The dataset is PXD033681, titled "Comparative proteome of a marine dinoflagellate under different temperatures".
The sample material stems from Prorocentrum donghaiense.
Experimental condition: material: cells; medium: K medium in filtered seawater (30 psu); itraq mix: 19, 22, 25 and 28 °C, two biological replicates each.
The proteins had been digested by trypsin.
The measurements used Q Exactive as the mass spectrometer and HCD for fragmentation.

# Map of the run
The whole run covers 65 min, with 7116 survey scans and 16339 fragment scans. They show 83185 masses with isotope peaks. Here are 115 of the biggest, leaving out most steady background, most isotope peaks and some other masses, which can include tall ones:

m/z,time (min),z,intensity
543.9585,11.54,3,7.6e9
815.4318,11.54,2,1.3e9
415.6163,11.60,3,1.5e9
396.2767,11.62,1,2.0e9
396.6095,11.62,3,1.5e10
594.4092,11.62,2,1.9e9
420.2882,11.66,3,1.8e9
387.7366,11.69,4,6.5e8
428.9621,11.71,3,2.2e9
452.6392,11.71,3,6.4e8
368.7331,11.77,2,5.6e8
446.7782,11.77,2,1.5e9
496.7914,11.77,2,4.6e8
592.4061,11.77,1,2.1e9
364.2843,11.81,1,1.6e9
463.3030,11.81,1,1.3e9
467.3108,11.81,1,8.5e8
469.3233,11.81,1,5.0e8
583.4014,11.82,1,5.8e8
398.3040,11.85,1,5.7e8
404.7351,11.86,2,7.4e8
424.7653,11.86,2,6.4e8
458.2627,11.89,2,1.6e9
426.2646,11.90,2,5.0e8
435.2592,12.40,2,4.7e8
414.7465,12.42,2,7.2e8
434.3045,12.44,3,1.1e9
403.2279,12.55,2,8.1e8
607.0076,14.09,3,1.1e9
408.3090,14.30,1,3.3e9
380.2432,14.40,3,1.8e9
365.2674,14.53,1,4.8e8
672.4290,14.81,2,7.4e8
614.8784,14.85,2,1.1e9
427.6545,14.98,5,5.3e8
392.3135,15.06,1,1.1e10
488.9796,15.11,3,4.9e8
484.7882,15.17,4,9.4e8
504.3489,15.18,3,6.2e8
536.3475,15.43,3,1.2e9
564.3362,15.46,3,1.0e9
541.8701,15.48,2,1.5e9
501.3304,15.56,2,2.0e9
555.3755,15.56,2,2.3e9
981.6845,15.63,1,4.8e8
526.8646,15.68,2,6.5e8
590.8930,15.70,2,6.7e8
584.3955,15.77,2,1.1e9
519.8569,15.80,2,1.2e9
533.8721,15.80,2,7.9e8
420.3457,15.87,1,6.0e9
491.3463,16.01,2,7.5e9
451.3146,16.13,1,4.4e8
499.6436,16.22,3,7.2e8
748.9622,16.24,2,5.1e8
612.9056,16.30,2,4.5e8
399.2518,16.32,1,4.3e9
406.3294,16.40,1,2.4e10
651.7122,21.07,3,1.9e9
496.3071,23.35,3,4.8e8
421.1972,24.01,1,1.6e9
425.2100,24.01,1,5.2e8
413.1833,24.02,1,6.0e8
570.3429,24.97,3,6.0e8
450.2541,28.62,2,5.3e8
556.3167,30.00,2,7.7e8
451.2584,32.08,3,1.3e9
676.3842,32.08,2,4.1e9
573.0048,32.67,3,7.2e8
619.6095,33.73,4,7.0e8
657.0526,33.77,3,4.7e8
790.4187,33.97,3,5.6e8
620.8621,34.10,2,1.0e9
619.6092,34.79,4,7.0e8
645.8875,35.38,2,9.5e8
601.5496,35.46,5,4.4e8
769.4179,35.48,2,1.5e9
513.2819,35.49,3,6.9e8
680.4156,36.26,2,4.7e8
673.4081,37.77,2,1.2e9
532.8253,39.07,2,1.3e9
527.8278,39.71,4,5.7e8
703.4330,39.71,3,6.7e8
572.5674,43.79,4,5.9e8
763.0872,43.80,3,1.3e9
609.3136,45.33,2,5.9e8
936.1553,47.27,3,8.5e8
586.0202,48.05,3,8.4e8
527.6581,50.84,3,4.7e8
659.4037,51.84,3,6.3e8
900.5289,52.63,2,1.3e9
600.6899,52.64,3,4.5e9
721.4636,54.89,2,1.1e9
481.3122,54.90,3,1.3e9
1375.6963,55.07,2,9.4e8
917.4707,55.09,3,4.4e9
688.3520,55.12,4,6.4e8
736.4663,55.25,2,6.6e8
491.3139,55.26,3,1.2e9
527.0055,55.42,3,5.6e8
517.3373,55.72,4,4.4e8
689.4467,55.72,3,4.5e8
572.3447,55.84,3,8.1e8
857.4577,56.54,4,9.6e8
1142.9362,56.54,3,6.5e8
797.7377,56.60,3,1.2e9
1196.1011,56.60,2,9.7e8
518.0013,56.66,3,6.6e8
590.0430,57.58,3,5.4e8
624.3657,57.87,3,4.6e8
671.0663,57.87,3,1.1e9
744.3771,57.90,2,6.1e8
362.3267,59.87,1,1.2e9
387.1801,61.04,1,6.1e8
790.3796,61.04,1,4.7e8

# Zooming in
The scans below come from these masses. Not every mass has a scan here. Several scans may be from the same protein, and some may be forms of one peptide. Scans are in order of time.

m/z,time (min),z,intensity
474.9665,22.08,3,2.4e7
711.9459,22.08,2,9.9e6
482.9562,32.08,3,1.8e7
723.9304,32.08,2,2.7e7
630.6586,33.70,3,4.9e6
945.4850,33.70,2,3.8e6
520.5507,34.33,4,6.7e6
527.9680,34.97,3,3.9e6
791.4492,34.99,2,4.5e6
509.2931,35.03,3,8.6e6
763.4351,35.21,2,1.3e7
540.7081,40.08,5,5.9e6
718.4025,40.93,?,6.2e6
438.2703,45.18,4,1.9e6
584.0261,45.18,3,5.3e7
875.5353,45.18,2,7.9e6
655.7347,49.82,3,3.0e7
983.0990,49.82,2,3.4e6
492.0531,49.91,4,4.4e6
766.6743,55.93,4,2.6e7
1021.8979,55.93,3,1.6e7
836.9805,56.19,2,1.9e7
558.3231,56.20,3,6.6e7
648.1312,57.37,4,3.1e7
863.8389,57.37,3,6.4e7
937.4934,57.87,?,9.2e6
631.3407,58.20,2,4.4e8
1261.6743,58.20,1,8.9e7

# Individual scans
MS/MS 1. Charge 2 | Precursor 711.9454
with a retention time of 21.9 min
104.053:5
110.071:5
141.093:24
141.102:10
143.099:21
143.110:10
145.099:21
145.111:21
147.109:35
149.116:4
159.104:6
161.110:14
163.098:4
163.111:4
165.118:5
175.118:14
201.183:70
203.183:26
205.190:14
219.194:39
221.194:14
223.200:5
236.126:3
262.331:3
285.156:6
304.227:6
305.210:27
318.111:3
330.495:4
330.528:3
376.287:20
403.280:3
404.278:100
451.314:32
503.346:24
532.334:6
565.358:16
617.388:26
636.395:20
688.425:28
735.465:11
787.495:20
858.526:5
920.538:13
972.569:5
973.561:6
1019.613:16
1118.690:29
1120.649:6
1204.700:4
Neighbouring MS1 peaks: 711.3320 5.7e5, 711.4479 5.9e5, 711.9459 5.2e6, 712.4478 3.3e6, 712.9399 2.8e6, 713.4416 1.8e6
Best hit: (itraq8)-VVNAVANK(itraq8)
Reliability: very high, 99%
Interpreted peaks: 451.314 is y1; 565.358 is y2; 636.395 is y3; 735.465 is y4; 920.538 is y6; 1019.613 is y7; 404.278 is b1; 503.346 is b2; 617.388 is b3; 688.425 is b4; 787.495 is b5; 858.526 is b6; 972.569 is b7; 376.287 is a1; 285.156 is int VNA; 305.210 is tag ion

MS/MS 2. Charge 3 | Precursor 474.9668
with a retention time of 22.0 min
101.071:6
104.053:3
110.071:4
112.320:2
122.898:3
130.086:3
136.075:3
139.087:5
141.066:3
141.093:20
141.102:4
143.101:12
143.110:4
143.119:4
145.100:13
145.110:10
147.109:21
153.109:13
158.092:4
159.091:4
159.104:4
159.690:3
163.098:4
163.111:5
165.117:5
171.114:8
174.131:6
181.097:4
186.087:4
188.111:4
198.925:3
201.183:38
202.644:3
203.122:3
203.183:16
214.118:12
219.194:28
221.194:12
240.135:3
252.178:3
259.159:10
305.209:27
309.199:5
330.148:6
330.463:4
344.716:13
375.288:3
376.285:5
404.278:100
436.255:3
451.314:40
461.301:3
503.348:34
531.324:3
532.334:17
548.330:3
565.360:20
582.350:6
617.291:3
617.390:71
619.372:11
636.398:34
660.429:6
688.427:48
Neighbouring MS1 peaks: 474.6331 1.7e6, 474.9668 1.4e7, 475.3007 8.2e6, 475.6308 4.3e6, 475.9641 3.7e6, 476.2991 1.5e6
Same neutral mass as scan 1, at another charge and at about the same time. The peaks in common include scan 1's b1, b2, b3, b4, y1, y2 and y3.
Best hit: (itraq8)-VVNAVANK(itraq8)
Reliability: very high, 99%
Interpreted peaks: 451.314 is y1; 565.360 is y2; 636.398 is y3; 404.278 is b1; 503.348 is b2; 617.390 is b3; 688.427 is b4; 548.330 is y2-NH3; 619.372 is y3-NH3; 376.285 is a1; 660.429 is a4; 143.119 is int AV-CO; 158.092 is int NA-CO; 171.114 is int AV; 186.087 is int NA; 214.118 is int VN; 305.209 is tag ion

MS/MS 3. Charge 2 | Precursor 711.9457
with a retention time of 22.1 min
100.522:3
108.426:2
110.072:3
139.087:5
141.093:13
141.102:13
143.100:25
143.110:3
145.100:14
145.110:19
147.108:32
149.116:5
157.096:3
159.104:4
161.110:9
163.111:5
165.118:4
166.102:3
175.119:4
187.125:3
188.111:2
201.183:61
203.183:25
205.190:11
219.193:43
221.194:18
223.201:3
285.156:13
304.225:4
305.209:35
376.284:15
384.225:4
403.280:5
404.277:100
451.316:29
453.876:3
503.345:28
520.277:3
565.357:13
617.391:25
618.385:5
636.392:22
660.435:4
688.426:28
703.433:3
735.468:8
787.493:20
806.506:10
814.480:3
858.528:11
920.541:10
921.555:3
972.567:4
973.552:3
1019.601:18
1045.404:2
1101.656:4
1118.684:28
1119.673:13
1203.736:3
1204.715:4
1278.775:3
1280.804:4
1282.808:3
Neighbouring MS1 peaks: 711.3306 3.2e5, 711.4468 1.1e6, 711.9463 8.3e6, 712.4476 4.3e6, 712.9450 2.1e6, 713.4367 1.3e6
The same precursor as scan 1 and at about the same time. Shared peaks include that scan's b6, b7, y1, y2, y3, y4, y6 and y7.
Best hit: (itraq8)-VVNAVANK(itraq8)
Reliability: very high, 99%
Interpreted peaks: 451.316 is y1; 565.357 is y2; 636.392 is y3; 735.468 is y4; 806.506 is y5; 920.541 is y6; 1019.601 is y7; 404.277 is b1; 503.345 is b2; 617.391 is b3; 688.426 is b4; 787.493 is b5; 858.528 is b6; 972.567 is b7; 618.385 is y3-H2O; 376.284 is a1; 703.433 is p-NH3 2+; 285.156 is int VNA; 384.225 is int VNAV; 305.209 is tag ion

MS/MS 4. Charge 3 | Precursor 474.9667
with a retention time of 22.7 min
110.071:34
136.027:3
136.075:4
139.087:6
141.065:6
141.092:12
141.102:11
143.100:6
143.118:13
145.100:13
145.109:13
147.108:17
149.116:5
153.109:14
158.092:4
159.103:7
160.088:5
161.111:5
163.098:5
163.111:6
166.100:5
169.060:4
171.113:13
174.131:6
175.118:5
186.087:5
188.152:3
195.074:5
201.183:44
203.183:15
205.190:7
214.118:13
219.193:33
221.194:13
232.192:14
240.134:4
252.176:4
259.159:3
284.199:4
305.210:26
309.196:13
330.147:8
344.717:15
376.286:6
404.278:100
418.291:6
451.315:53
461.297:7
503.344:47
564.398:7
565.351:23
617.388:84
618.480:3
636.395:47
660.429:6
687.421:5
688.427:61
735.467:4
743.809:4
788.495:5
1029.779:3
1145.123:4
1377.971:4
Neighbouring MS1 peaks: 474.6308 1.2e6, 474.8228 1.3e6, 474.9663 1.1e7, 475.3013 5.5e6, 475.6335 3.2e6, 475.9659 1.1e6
Same precursor as scan 2. Recurring here: that scan's b1, b2, b3, b4, y1, y2 and y3.
Best hit: (itraq8)-VVNAVANK(itraq8)
Reliability: very high, 99%
Interpreted peaks: 451.315 is y1; 565.351 is y2; 636.395 is y3; 735.467 is y4; 404.278 is b1; 503.344 is b2; 617.388 is b3; 688.427 is b4; 376.286 is a1; 660.429 is a4; 143.118 is int AV-CO; 158.092 is int NA-CO; 171.113 is int AV; 186.087 is int NA; 214.118 is int VN; 305.210 is tag ion

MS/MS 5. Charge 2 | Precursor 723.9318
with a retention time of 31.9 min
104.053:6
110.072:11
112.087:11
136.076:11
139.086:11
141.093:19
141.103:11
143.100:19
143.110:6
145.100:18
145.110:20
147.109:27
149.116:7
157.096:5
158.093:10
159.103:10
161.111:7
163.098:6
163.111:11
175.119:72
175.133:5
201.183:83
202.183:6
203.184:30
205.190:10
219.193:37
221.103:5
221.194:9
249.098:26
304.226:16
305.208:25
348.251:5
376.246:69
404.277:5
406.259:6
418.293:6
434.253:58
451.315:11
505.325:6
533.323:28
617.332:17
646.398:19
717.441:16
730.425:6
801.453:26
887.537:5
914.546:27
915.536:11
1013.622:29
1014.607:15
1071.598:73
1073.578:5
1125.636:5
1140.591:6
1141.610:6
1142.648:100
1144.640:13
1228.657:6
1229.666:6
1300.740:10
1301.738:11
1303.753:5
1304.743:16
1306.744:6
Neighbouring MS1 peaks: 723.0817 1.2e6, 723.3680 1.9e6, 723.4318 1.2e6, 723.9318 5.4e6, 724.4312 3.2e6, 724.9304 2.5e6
Best hit: (itraq8)-EVIAIGVGTQR
Reliability: very high, 99%
Interpreted peaks: 175.119 is y1; 617.332 is y6; 730.425 is y7; 801.453 is y8; 914.546 is y9; 1013.622 is y10; 434.253 is b1; 533.323 is b2; 646.398 is b3; 717.441 is b4; 887.537 is b6; 158.093 is y1-NH3; 406.259 is a1; 505.325 is a2; 112.087 is imm(R-NH3)

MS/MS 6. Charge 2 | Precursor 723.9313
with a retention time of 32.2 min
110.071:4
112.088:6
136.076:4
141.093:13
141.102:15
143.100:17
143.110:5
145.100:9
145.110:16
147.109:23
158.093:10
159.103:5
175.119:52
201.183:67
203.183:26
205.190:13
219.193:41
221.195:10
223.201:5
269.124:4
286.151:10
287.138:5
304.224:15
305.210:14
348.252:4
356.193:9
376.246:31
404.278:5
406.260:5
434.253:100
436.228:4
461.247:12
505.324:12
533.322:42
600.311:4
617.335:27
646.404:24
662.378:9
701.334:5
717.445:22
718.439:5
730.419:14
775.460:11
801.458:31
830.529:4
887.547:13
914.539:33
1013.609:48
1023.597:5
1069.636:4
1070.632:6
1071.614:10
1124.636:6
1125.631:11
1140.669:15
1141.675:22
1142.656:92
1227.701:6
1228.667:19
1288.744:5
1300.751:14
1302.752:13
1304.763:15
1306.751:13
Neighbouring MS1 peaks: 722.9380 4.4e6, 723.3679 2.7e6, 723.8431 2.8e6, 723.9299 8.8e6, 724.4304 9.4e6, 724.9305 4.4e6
The same precursor as scan 5 and at about the same time. The peaks in common include scan 5's b4, b6, y1, y6, y7, y8, y9 and y10.
Best hit: (itraq8)-EVIAIGVGTQR
Reliability: very high, 99%
Interpreted peaks: 175.119 is y1; 461.247 is y4; 617.335 is y6; 730.419 is y7; 801.458 is y8; 914.539 is y9; 1013.609 is y10; 434.253 is b1; 533.322 is b2; 646.404 is b3; 717.445 is b4; 830.529 is b5; 887.547 is b6; 158.093 is y1-NH3; 286.151 is y2-NH3; 600.311 is y6-NH3; 406.260 is a1; 505.324 is a2; 112.088 is imm(R-NH3); 305.210 is tag ion

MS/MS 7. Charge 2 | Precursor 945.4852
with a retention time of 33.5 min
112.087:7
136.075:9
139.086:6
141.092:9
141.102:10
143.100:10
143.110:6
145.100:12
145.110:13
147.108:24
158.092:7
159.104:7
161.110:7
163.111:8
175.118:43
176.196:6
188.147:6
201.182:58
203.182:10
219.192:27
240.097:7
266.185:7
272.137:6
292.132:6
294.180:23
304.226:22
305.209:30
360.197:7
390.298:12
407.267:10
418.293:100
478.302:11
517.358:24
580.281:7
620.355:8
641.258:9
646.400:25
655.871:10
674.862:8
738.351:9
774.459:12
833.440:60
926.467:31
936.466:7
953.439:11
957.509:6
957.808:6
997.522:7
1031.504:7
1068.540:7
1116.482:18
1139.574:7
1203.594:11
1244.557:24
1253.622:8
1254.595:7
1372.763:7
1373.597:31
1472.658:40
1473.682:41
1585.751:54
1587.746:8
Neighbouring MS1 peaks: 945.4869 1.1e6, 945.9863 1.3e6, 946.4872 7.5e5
Best hit: (itraq8)-LVEQYSQSAGYANR
Reliability: very high, 99%
Interpreted peaks: 175.118 is y1; 360.197 is y3; 580.281 is y5; 738.351 is y7; 953.439 is y9; 1116.482 is y10; 1244.557 is y11; 1373.597 is y12; 1472.658 is y13; 418.293 is b1; 517.358 is b2; 646.400 is b3; 774.459 is b4; 158.092 is y1-NH3; 272.137 is y2-NH3; 390.298 is a1; 936.466 is p-H2O 2+; 112.087 is imm(R-NH3); 136.075 is imm(Y); 305.209 is tag ion

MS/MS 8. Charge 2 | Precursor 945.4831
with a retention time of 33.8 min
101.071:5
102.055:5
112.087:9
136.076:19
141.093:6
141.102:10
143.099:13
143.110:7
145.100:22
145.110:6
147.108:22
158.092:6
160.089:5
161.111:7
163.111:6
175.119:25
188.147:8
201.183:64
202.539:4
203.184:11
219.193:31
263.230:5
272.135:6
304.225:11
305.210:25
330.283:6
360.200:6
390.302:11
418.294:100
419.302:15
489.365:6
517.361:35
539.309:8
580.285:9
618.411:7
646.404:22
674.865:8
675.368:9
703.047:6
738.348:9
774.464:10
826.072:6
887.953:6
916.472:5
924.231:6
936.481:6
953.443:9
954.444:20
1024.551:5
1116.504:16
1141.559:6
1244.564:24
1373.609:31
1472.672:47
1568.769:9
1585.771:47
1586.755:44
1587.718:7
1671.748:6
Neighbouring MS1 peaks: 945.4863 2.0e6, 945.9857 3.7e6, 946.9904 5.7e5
Same precursor as scan 7 and at about the same time. The peaks in common include that scan's y3, y5, y7, y9, y10, y11, y12 and y13.
Best hit: (itraq8)-LVEQYSQSAGYANR
Reliability: very high, 99%
Interpreted peaks: 175.119 is y1; 360.200 is y3; 580.285 is y5; 738.348 is y7; 953.443 is y9; 1116.504 is y10; 1244.564 is y11; 1373.609 is y12; 1472.672 is y13; 418.294 is b1; 517.361 is b2; 646.404 is b3; 774.464 is b4; 1024.551 is b6; 158.092 is y1-NH3; 272.135 is y2-NH3; 390.302 is a1; 489.365 is a2; 618.411 is a3; 936.481 is p-H2O 2+; 101.071 is imm(Q); 102.055 is imm(E); 112.087 is imm(R-NH3); 136.076 is imm(Y); 305.210 is tag ion

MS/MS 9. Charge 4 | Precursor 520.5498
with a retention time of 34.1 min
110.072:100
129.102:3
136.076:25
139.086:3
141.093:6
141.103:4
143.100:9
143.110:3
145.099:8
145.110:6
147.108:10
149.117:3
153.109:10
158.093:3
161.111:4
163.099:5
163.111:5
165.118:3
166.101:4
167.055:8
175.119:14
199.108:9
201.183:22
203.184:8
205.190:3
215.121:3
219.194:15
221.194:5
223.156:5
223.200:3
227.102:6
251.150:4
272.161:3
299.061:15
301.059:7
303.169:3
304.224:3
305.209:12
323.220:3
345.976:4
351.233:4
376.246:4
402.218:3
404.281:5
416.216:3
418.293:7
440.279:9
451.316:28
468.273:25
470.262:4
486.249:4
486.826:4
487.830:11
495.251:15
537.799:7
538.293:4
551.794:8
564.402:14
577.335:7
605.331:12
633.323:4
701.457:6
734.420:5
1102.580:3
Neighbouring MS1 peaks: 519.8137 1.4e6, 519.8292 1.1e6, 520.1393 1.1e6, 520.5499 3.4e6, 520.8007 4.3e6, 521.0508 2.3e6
Best hit: (itraq8)-YHPETGLYLHIK(itraq8)
Reliability: very high, 99%
Interpreted peaks: 451.316 is y1; 564.402 is y2; 701.457 is y3; 351.233 is y3 2+; 468.273 is b1; 605.331 is b2; 303.169 is b2 2+; 416.216 is b4 2+; 495.251 is b6 2+; 1102.580 is b7; 551.794 is b7 2+; 633.323 is b8 2+; 486.249 is b6-H2O 2+; 440.279 is a1; 577.335 is a2; 199.108 is int PE-CO; 223.156 is int LH-CO; 227.102 is int PE; 251.150 is int LH; 272.161 is int TGL; 110.072 is imm(H); 136.076 is imm(Y); 305.209 is tag ion

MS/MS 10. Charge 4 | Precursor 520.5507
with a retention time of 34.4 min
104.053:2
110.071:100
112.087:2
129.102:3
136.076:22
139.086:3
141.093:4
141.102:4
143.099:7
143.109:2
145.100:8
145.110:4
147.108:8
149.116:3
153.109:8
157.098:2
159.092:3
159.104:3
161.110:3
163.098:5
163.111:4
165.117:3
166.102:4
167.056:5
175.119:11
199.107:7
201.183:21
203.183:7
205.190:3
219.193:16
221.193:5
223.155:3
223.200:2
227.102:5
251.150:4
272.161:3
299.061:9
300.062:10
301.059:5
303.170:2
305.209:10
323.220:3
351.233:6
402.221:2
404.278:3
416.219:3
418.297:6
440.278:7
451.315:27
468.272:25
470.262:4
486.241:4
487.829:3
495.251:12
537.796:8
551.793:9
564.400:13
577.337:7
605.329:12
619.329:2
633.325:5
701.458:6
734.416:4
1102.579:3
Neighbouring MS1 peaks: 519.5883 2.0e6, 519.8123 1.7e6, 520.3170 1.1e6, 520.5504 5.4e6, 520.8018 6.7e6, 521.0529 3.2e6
The same precursor as scan 9 and at about the same time. Recurring here: scan 9's b6 2+, b7, b7 2+, b8 2+, y1, y2, y3 and y3 2+.
Best hit: (itraq8)-YHPETGLYLHIK(itraq8)
Reliability: very high, 99%
Interpreted peaks: 451.315 is y1; 564.400 is y2; 701.458 is y3; 351.233 is y3 2+; 468.272 is b1; 605.329 is b2; 303.170 is b2 2+; 416.219 is b4 2+; 495.251 is b6 2+; 1102.579 is b7; 551.793 is b7 2+; 633.325 is b8 2+; 486.241 is b6-H2O 2+; 440.278 is a1; 577.337 is a2; 199.107 is int PE-CO; 223.155 is int LH-CO; 227.102 is int PE; 251.150 is int LH; 272.161 is int TGL; 110.071 is imm(H); 136.076 is imm(Y); 305.209 is tag ion

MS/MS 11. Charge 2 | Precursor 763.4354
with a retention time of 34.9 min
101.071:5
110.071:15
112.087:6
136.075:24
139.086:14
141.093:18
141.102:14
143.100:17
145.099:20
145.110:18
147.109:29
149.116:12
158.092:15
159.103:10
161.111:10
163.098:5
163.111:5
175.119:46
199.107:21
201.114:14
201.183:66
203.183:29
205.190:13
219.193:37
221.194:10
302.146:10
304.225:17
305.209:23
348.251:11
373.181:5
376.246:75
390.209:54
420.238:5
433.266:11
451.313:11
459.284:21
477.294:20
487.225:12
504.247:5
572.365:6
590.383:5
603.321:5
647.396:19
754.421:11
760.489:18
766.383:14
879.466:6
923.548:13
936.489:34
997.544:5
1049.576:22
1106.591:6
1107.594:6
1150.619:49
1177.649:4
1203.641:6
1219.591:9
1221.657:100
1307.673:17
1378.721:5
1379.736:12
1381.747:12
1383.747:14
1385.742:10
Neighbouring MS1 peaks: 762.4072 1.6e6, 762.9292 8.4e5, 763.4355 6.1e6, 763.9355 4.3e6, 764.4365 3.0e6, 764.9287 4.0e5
Best hit: (itraq8)-ATLGLYVNAGSR
Reliability: very high, 99%
Interpreted peaks: 175.119 is y1; 390.209 is y4; 504.247 is y5; 603.321 is y6; 766.383 is y7; 879.466 is y8; 936.489 is y9; 1049.576 is y10; 1150.619 is y11; 376.246 is b1; 477.294 is b2; 590.383 is b3; 647.396 is b4; 760.489 is b5; 923.548 is b6; 158.092 is y1-NH3; 302.146 is y3-NH3; 373.181 is y4-NH3; 487.225 is y5-NH3; 459.284 is b2-H2O; 572.365 is b3-H2O; 348.251 is a1; 754.421 is p-H2O 2+; 112.087 is imm(R-NH3); 136.075 is imm(Y)

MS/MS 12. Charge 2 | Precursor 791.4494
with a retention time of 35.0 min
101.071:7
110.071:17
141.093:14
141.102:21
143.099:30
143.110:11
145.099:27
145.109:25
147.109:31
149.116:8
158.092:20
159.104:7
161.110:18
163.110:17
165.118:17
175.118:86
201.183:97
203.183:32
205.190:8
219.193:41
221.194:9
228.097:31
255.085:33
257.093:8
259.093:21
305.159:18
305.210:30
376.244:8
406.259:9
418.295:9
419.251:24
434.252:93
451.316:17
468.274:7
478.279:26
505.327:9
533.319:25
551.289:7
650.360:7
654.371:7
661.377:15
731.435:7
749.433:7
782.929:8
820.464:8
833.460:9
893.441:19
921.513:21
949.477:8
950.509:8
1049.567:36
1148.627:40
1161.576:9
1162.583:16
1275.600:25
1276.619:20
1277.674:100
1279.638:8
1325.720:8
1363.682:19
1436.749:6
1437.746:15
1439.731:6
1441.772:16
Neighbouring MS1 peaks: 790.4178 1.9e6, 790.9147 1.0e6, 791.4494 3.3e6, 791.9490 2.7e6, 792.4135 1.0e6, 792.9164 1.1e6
Best hit: (itraq8)-EVQTAVVTQFR
Reliability: very high, 99%
Interpreted peaks: 175.118 is y1; 551.289 is y4; 650.360 is y5; 749.433 is y6; 820.464 is y7; 921.513 is y8; 1049.567 is y9; 1148.627 is y10; 434.252 is b1; 533.319 is b2; 661.377 is b3; 833.460 is b5; 158.092 is y1-NH3; 305.159 is y2-NH3; 406.259 is a1; 505.327 is a2; 782.929 is p-NH3 2+; 101.071 is imm(Q); 305.210 is tag ion

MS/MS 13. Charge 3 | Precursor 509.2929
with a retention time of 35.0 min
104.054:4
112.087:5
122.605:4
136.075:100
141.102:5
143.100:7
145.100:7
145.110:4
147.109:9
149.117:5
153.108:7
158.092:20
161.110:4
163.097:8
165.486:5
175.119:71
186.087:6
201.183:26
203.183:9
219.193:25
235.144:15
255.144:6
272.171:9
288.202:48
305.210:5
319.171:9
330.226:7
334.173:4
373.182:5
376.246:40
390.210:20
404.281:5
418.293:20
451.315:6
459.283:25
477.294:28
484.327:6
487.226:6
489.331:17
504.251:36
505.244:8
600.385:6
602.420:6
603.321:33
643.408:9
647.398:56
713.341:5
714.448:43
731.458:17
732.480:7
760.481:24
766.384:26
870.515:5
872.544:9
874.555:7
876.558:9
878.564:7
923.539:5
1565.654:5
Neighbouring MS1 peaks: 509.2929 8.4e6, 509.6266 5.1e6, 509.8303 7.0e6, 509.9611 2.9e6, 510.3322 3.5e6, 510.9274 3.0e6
The same neutral mass as scan 11, in a different charge state and at about the same time. Shared peaks include that scan's b4, b5, b6, y1, y4, y5, y6 and y7.
Best hit: (itraq8)-ATLGLYVNAGSR
Reliability: very high, 99%
Interpreted peaks: 175.119 is y1; 319.171 is y3; 390.210 is y4; 504.251 is y5; 603.321 is y6; 766.384 is y7; 376.246 is b1; 477.294 is b2; 647.398 is b4; 760.481 is b5; 923.539 is b6; 158.092 is y1-NH3; 373.182 is y4-NH3; 487.226 is y5-NH3; 459.283 is b2-H2O; 186.087 is int NA; 334.173 is int GLY; 112.087 is imm(R-NH3); 136.075 is imm(Y); 305.210 is tag ion

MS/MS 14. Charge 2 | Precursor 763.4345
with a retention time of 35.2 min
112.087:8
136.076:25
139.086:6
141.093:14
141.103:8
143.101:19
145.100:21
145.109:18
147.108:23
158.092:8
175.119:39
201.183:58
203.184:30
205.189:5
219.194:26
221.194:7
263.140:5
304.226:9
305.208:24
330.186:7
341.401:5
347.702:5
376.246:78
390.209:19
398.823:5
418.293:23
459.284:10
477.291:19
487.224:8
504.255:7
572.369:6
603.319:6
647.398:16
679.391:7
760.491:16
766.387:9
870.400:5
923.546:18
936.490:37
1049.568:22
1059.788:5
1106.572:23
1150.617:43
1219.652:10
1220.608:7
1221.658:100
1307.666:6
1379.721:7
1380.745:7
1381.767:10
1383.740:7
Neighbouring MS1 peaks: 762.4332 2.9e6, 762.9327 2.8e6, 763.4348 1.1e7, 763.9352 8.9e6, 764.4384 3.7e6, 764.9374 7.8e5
Same precursor as scan 11 and at about the same time. Shared peaks include scan 11's y1, y4, y5, y6, y7, y9, y10 and y11.
Best hit: (itraq8)-ATLGLYVNAGSR
Reliability: very high, 99%
Interpreted peaks: 175.119 is y1; 390.209 is y4; 504.255 is y5; 603.319 is y6; 766.387 is y7; 936.490 is y9; 1049.568 is y10; 1150.617 is y11; 376.246 is b1; 477.291 is b2; 647.398 is b4; 760.491 is b5; 923.546 is b6; 158.092 is y1-NH3; 487.224 is y5-NH3; 459.284 is b2-H2O; 572.369 is b3-H2O; 263.140 is int YV; 112.087 is imm(R-NH3); 136.076 is imm(Y)

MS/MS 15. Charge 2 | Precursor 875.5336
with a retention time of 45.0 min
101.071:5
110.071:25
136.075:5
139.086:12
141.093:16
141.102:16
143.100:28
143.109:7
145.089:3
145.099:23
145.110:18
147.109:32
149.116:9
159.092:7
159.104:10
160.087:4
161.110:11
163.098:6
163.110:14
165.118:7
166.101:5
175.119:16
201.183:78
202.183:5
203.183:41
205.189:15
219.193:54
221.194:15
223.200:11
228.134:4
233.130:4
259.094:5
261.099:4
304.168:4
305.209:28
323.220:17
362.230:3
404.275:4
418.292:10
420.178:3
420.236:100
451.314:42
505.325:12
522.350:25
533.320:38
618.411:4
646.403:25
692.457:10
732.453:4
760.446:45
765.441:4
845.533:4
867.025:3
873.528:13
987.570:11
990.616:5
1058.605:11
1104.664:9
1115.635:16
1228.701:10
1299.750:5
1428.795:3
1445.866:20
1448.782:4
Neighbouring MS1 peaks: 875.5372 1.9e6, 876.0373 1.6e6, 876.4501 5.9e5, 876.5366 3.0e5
Best hit: (itraq8)-DLLNINAGIAK(itraq8)
Reliability: very high, 99%
Interpreted peaks: 451.314 is y1; 522.350 is y2; 692.457 is y4; 990.616 is y7; 1104.664 is y8; 420.236 is b1; 533.320 is b2; 646.403 is b3; 760.446 is b4; 873.528 is b5; 987.570 is b6; 1058.605 is b7; 1115.635 is b8; 1228.701 is b9; 1299.750 is b10; 505.325 is a2; 618.411 is a3; 732.453 is a4; 845.533 is a5; 867.025 is p-NH3 2+; 305.209 is tag ion

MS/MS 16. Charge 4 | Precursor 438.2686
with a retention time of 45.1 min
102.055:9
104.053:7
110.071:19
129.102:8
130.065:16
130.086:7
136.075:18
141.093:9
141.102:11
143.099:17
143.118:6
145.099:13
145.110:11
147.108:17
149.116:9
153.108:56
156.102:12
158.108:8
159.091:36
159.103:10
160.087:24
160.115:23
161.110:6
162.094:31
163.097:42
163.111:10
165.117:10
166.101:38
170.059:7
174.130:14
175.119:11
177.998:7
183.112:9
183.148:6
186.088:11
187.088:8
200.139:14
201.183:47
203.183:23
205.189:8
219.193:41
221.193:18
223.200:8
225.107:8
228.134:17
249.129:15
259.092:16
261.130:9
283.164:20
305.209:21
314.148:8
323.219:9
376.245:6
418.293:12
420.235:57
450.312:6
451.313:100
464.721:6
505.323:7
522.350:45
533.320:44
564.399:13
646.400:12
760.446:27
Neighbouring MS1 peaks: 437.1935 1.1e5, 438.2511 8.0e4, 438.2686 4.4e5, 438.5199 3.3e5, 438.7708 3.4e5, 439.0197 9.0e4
The same neutral mass as scan 15, in a different charge state and at about the same time. Shared peaks include scan 15's b1, b2, b3, b4, y1 and y2.
Best hit: (itraq8)-DLLNINAGIAK(itraq8)
Reliability: high, 90%
Interpreted peaks: 451.313 is y1; 522.350 is y2; 420.235 is b1; 533.320 is b2; 646.400 is b3; 760.446 is b4; 505.323 is a2; 305.209 is tag ion

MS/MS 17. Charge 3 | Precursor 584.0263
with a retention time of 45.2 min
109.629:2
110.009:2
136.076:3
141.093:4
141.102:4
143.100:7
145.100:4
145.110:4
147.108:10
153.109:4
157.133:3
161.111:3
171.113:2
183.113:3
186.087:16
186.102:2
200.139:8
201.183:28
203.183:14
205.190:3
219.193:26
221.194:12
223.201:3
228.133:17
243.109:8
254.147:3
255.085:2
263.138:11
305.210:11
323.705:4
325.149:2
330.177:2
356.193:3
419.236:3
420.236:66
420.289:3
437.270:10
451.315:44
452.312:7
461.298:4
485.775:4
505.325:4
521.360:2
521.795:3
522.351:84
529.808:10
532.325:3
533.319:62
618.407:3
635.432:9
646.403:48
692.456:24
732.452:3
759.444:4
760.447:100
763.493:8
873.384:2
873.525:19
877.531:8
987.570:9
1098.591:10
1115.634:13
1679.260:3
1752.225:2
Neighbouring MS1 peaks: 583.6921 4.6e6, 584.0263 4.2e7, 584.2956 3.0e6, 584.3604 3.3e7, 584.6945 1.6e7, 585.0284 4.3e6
The same neutral mass as scan 15, at another charge and at about the same time. Recurring here: that scan's b3, b4, b5, b6, b8, y1, y2 and y4.
Best hit: (itraq8)-DLLNINAGIAK(itraq8)
Reliability: very high, 99%
Interpreted peaks: 451.315 is y1; 522.351 is y2; 635.432 is y3; 692.456 is y4; 763.493 is y5; 877.531 is y6; 420.236 is b1; 533.319 is b2; 646.403 is b3; 760.447 is b4; 873.525 is b5; 987.570 is b6; 1115.634 is b8; 1098.591 is b8-NH3; 505.325 is a2; 618.407 is a3; 732.452 is a4; 171.113 is int GI; 186.087 is int NA; 200.139 is int LN-CO; 228.133 is int LN; 243.109 is int NAG; 356.193 is int INAG; 305.210 is tag ion

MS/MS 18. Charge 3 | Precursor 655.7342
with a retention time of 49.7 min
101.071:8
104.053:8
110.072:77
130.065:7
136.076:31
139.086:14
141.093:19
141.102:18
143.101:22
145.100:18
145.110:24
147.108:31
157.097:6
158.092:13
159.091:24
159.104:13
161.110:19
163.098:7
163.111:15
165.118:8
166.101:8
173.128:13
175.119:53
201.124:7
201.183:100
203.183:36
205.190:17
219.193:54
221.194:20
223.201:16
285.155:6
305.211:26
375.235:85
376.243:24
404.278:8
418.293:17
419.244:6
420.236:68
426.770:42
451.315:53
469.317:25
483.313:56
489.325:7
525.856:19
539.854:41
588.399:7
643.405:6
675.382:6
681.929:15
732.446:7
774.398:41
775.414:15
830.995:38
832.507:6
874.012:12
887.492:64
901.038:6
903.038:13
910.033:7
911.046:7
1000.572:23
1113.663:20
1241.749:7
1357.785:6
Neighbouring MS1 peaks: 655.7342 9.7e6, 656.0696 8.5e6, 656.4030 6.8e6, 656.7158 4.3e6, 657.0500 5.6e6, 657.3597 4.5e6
Best hit: (itraq8)-DK(itraq8)LILGNIDSLR
Reliability: very high, 98%
Interpreted peaks: 175.119 is y1; 375.235 is y3; 774.398 is y7; 887.492 is y8; 1000.572 is y9; 1113.663 is y10; 420.236 is b1; 426.770 is b2 2+; 483.313 is b3 2+; 539.854 is b4 2+; 681.929 is b7 2+; 158.092 is y1-NH3; 830.995 is b10-NH3 2+; 285.155 is int LGN; 305.211 is tag ion

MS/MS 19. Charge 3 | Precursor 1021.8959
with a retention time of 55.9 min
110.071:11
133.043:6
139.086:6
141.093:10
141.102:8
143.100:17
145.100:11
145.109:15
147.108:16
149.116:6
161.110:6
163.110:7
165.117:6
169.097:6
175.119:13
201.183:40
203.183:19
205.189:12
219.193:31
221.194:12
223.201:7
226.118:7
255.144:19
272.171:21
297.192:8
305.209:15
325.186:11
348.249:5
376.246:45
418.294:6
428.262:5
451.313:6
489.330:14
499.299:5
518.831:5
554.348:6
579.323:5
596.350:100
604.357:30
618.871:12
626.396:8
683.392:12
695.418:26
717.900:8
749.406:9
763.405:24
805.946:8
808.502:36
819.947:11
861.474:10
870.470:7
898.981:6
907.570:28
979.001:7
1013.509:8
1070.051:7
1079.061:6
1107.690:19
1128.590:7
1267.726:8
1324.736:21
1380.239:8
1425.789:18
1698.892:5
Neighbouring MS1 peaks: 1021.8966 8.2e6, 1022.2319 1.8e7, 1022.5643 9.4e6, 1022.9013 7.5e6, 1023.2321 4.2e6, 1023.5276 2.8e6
Best hit: (itraq8)-AIDK(itraq8)AEEC(cam)LTGC(cam)SLVLVPAGVPR
Reliability: very high, 99%
Interpreted peaks: 175.119 is y1; 272.171 is y2; 428.262 is y4; 499.299 is y5; 596.350 is y6; 695.418 is y7; 808.502 is y8; 907.570 is y9; 1267.726 is y12; 1324.736 is y13; 1425.789 is y14; 1698.892 is y16; 376.246 is b1; 489.330 is b2; 604.357 is b3; 518.831 is b4 2+; 1107.690 is b5; 554.348 is b5 2+; 618.871 is b6 2+; 683.392 is b7 2+; 763.405 is b8 2+; 819.947 is b9 2+; 870.470 is b10 2+; 898.981 is b11 2+; 979.001 is b12 2+; 1079.061 is b14 2+; 1128.590 is b15 2+; 255.144 is y2-NH3; 579.323 is y6-NH3; 861.474 is b10-H2O 2+; 1013.509 is b13-H2O 2+; 1070.051 is b14-H2O 2+; 348.249 is a1; 141.102 is int PA-CO; 169.097 is int PA; 226.118 is int PAG; 325.186 is int VPAG; 133.043 is imm(C(cam)); 305.209 is tag ion

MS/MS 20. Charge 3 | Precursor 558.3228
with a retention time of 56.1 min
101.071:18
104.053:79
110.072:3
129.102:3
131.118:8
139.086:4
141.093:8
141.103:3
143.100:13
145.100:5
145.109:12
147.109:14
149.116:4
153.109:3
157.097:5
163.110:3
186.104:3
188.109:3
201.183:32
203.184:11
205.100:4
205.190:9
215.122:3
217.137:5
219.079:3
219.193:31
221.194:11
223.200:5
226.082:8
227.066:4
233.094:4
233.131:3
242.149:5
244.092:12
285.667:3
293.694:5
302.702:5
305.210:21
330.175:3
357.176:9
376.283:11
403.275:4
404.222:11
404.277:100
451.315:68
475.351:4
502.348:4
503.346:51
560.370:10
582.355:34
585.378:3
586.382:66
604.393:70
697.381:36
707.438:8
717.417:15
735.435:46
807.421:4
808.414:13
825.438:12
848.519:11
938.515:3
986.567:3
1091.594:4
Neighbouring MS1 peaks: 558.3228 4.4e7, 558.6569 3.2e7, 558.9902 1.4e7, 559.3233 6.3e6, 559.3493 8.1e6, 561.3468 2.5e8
Best hit: (itraq8)-VVTMLQDMK(itraq8)
Reliability: very high, 99%
Interpreted peaks: 451.315 is y1; 582.355 is y2; 697.381 is y3; 825.438 is y4; 938.515 is y5; 404.277 is b1; 503.346 is b2; 604.393 is b3; 735.435 is b4; 848.519 is b5; 1091.594 is b7; 807.421 is y4-H2O; 808.414 is y4-NH3; 404.222 is y4-H2O 2+; 586.382 is b3-H2O; 717.417 is b4-H2O; 376.283 is a1; 475.351 is a2; 707.438 is a4; 205.100 is int TM-CO; 233.094 is int TM; 242.149 is int LQ; 244.092 is int QD; 357.176 is int LQD; 101.071 is imm(Q); 104.053 is imm(M); 305.210 is tag ion

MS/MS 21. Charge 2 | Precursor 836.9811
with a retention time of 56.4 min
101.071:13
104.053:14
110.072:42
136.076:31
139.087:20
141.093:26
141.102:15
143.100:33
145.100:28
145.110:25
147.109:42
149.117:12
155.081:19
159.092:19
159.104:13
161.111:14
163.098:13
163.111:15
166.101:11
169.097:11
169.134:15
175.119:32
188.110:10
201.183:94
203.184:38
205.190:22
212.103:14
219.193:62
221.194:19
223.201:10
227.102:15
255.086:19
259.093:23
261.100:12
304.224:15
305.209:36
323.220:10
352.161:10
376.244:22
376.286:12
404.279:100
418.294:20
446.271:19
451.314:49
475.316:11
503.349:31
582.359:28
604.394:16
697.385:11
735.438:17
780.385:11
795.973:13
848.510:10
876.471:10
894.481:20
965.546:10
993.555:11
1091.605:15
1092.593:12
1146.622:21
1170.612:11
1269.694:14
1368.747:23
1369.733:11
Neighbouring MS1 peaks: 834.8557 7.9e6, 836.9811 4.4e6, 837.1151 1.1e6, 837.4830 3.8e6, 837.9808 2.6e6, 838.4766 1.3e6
Same neutral mass as scan 20, in a different charge state and at about the same time. Recurring here: that scan's b2, b3, b4, b5, b7, y1, y2 and y3.
Best hit: (itraq8)-VVTMLQDMK(itraq8)
Reliability: very high, 99%
Interpreted peaks: 451.314 is y1; 582.359 is y2; 697.385 is y3; 1170.612 is y7; 1269.694 is y8; 404.279 is b1; 503.349 is b2; 604.394 is b3; 735.438 is b4; 848.510 is b5; 1091.605 is b7; 376.286 is a1; 101.071 is imm(Q); 104.053 is imm(M)

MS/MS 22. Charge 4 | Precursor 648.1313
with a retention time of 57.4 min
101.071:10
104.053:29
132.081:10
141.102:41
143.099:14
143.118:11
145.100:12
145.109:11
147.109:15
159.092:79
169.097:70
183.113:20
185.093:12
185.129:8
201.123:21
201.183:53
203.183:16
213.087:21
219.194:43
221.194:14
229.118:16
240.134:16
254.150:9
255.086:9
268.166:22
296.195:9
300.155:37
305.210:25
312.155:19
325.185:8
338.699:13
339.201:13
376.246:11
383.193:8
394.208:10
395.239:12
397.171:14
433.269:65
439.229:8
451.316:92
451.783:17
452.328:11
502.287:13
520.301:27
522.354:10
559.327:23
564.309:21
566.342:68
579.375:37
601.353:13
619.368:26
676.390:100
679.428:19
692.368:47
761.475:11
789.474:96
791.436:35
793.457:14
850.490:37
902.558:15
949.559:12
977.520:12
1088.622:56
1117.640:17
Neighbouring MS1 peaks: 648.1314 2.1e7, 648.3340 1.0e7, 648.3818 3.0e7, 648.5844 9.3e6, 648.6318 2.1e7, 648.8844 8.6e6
Best hit: (itraq8)-QSVGILADLVTAPAVGNLDK(itraq8)
Reliability: very high, 99%
Interpreted peaks: 451.316 is y1; 566.342 is y2; 679.428 is y3; 850.490 is y5; 949.559 is y6; 1117.640 is y8; 559.327 is y8 2+; 433.269 is b1; 520.301 is b2; 619.368 is b3; 676.390 is b4; 789.474 is b5; 902.558 is b6; 1088.622 is b8; 502.287 is b2-H2O; 601.353 is b3-H2O; 761.475 is a5; 141.102 is int AP-CO; 169.097 is int AP; 183.113 is int VT-H2O; 185.129 is int LA; 201.123 is int VT; 229.118 is int DL; 240.134 is int APA; 268.166 is int PAV; 300.155 is int LAD; 325.185 is int PAVG; 339.201 is int APAV; 439.229 is int PAVGN; 101.071 is imm(Q); 305.210 is tag ion

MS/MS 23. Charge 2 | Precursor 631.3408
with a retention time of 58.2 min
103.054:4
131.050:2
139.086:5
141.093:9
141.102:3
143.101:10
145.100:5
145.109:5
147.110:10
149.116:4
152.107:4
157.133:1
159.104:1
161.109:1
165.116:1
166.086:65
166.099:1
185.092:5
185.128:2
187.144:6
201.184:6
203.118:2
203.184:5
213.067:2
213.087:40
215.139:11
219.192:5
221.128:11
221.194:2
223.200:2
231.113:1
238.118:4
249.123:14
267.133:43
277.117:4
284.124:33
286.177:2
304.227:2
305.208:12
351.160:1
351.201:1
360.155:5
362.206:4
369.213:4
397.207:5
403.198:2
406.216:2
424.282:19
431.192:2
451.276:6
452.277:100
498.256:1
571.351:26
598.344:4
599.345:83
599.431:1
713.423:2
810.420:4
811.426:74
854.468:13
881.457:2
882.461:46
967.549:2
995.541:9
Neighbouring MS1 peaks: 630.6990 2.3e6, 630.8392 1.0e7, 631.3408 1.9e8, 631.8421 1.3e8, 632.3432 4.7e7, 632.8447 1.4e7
Best hit: (itraq8)-FFPDALTF
Reliability: high, 85%
Lower-ranked matches: other - very low, 15%
Interpreted peaks: 166.086 is y1; 267.133 is y2; 452.277 is b1; 599.345 is b2; 811.426 is b4; 882.461 is b5; 995.541 is b6; 249.123 is y2-H2O; 362.206 is y3-H2O; 424.282 is a1; 571.351 is a2; 854.468 is a5; 967.549 is a6; 157.133 is int AL-CO; 185.092 is int PD-CO; 185.128 is int AL; 187.144 is int LT-CO; 213.087 is int PD; 215.139 is int LT; 284.124 is int PDA; 286.177 is int ALT; 360.155 is int FPD; 397.207 is int PDAL; 431.192 is int FPDA; 498.256 is int PDALT

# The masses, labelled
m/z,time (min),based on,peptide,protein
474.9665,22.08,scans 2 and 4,(itraq8)-VVNAVANK(itraq8),Mitochondrial-processing peptidase subunit beta (A0ABN9T019)
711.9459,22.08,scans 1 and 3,(itraq8)-VVNAVANK(itraq8),Mitochondrial-processing peptidase subunit beta (A0ABN9T019)
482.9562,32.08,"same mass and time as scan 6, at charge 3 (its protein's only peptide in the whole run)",(itraq8)-EVIAIGVGTQR,Sister chromatid cohesion protein (A0ABN9XPE7) (rests on one peptide)
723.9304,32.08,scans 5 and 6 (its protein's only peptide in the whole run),(itraq8)-EVIAIGVGTQR,Sister chromatid cohesion protein (A0ABN9XPE7) (rests on one peptide)
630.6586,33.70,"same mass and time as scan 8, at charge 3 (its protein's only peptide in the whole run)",(itraq8)-LVEQYSQSAGYANR,Phosphatase PP2A regulatory subunit A/Splicing factor 3B subunit 1-like HEAT repeat domain-containing protein (A0ABN9XKF4) (rests on one peptide)
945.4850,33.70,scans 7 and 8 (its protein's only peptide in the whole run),(itraq8)-LVEQYSQSAGYANR,Phosphatase PP2A regulatory subunit A/Splicing factor 3B subunit 1-like HEAT repeat domain-containing protein (A0ABN9XKF4) (rests on one peptide)
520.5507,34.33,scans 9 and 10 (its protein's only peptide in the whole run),(itraq8)-YHPETGLYLHIK(itraq8),CSD domain-containing protein (A0ABN9WUR9) (rests on one peptide)
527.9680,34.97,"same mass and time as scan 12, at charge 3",(itraq8)-EVQTAVVTQFR,Uncharacterized protein (A0ABN9ST08)
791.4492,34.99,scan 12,(itraq8)-EVQTAVVTQFR,Uncharacterized protein (A0ABN9ST08)
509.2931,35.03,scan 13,(itraq8)-ATLGLYVNAGSR,Mitochondrial-processing peptidase subunit alpha (A0ABN9RM74)
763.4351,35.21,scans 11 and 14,(itraq8)-ATLGLYVNAGSR,Mitochondrial-processing peptidase subunit alpha (A0ABN9RM74)
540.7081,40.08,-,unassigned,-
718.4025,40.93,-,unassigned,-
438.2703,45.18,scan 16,(itraq8)-DLLNINAGIAK(itraq8),malate dehydrogenase (A0ABN9SJY1)
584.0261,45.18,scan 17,(itraq8)-DLLNINAGIAK(itraq8),malate dehydrogenase (A0ABN9SJY1)
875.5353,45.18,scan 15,(itraq8)-DLLNINAGIAK(itraq8),malate dehydrogenase (A0ABN9SJY1)
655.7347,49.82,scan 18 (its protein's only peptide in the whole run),(itraq8)-DK(itraq8)LILGNIDSLR,"GDP-mannose 4,6-dehydratase (A0ABN9SLA0) (rests on one peptide)"
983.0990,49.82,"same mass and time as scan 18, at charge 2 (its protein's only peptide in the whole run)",(itraq8)-DK(itraq8)LILGNIDSLR,"GDP-mannose 4,6-dehydratase (A0ABN9SLA0) (rests on one peptide)"
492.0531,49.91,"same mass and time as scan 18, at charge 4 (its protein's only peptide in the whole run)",(itraq8)-DK(itraq8)LILGNIDSLR,"GDP-mannose 4,6-dehydratase (A0ABN9SLA0) (rests on one peptide)"
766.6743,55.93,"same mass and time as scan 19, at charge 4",(itraq8)-AIDK(itraq8)AEEC(cam)LTGC(cam)SLVLVPAGVPR,malate dehydrogenase (A0ABN9SJY1)
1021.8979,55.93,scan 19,(itraq8)-AIDK(itraq8)AEEC(cam)LTGC(cam)SLVLVPAGVPR,malate dehydrogenase (A0ABN9SJY1)
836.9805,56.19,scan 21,(itraq8)-VVTMLQDMK(itraq8),Uncharacterized protein (A0ABN9XSH0)
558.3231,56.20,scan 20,(itraq8)-VVTMLQDMK(itraq8),Uncharacterized protein (A0ABN9XSH0)
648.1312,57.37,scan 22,(itraq8)-QSVGILADLVTAPAVGNLDK(itraq8),Mitochondrial-processing peptidase subunit beta (A0ABN9T019)
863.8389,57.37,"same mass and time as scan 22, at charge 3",(itraq8)-QSVGILADLVTAPAVGNLDK(itraq8),Mitochondrial-processing peptidase subunit beta (A0ABN9T019)
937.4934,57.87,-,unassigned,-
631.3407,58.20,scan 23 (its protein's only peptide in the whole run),(itraq8)-FFPDALTF,PSI-J (A0ABN9XPZ3) (rests on one peptide)
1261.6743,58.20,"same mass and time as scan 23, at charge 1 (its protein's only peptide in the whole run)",(itraq8)-FFPDALTF,PSI-J (A0ABN9XPZ3) (rests on one peptide)

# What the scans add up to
- Scans 1, 2, 3, 4 and 22: 2 peptides of Mitochondrial-processing peptidase subunit beta (PCOR1329_LOCUS14155, A0ABN9T019, Prorocentrum cordatum). These scans cover residues 128-147 and 313-320 of its 468 residues.
- Scans 15, 16, 17 and 19: 2 peptides of malate dehydrogenase (PCOR1329_LOCUS30195, A0ABN9SJY1, Prorocentrum cordatum). These scans cover residues 105-127 and 135-145 of its 2231 residues.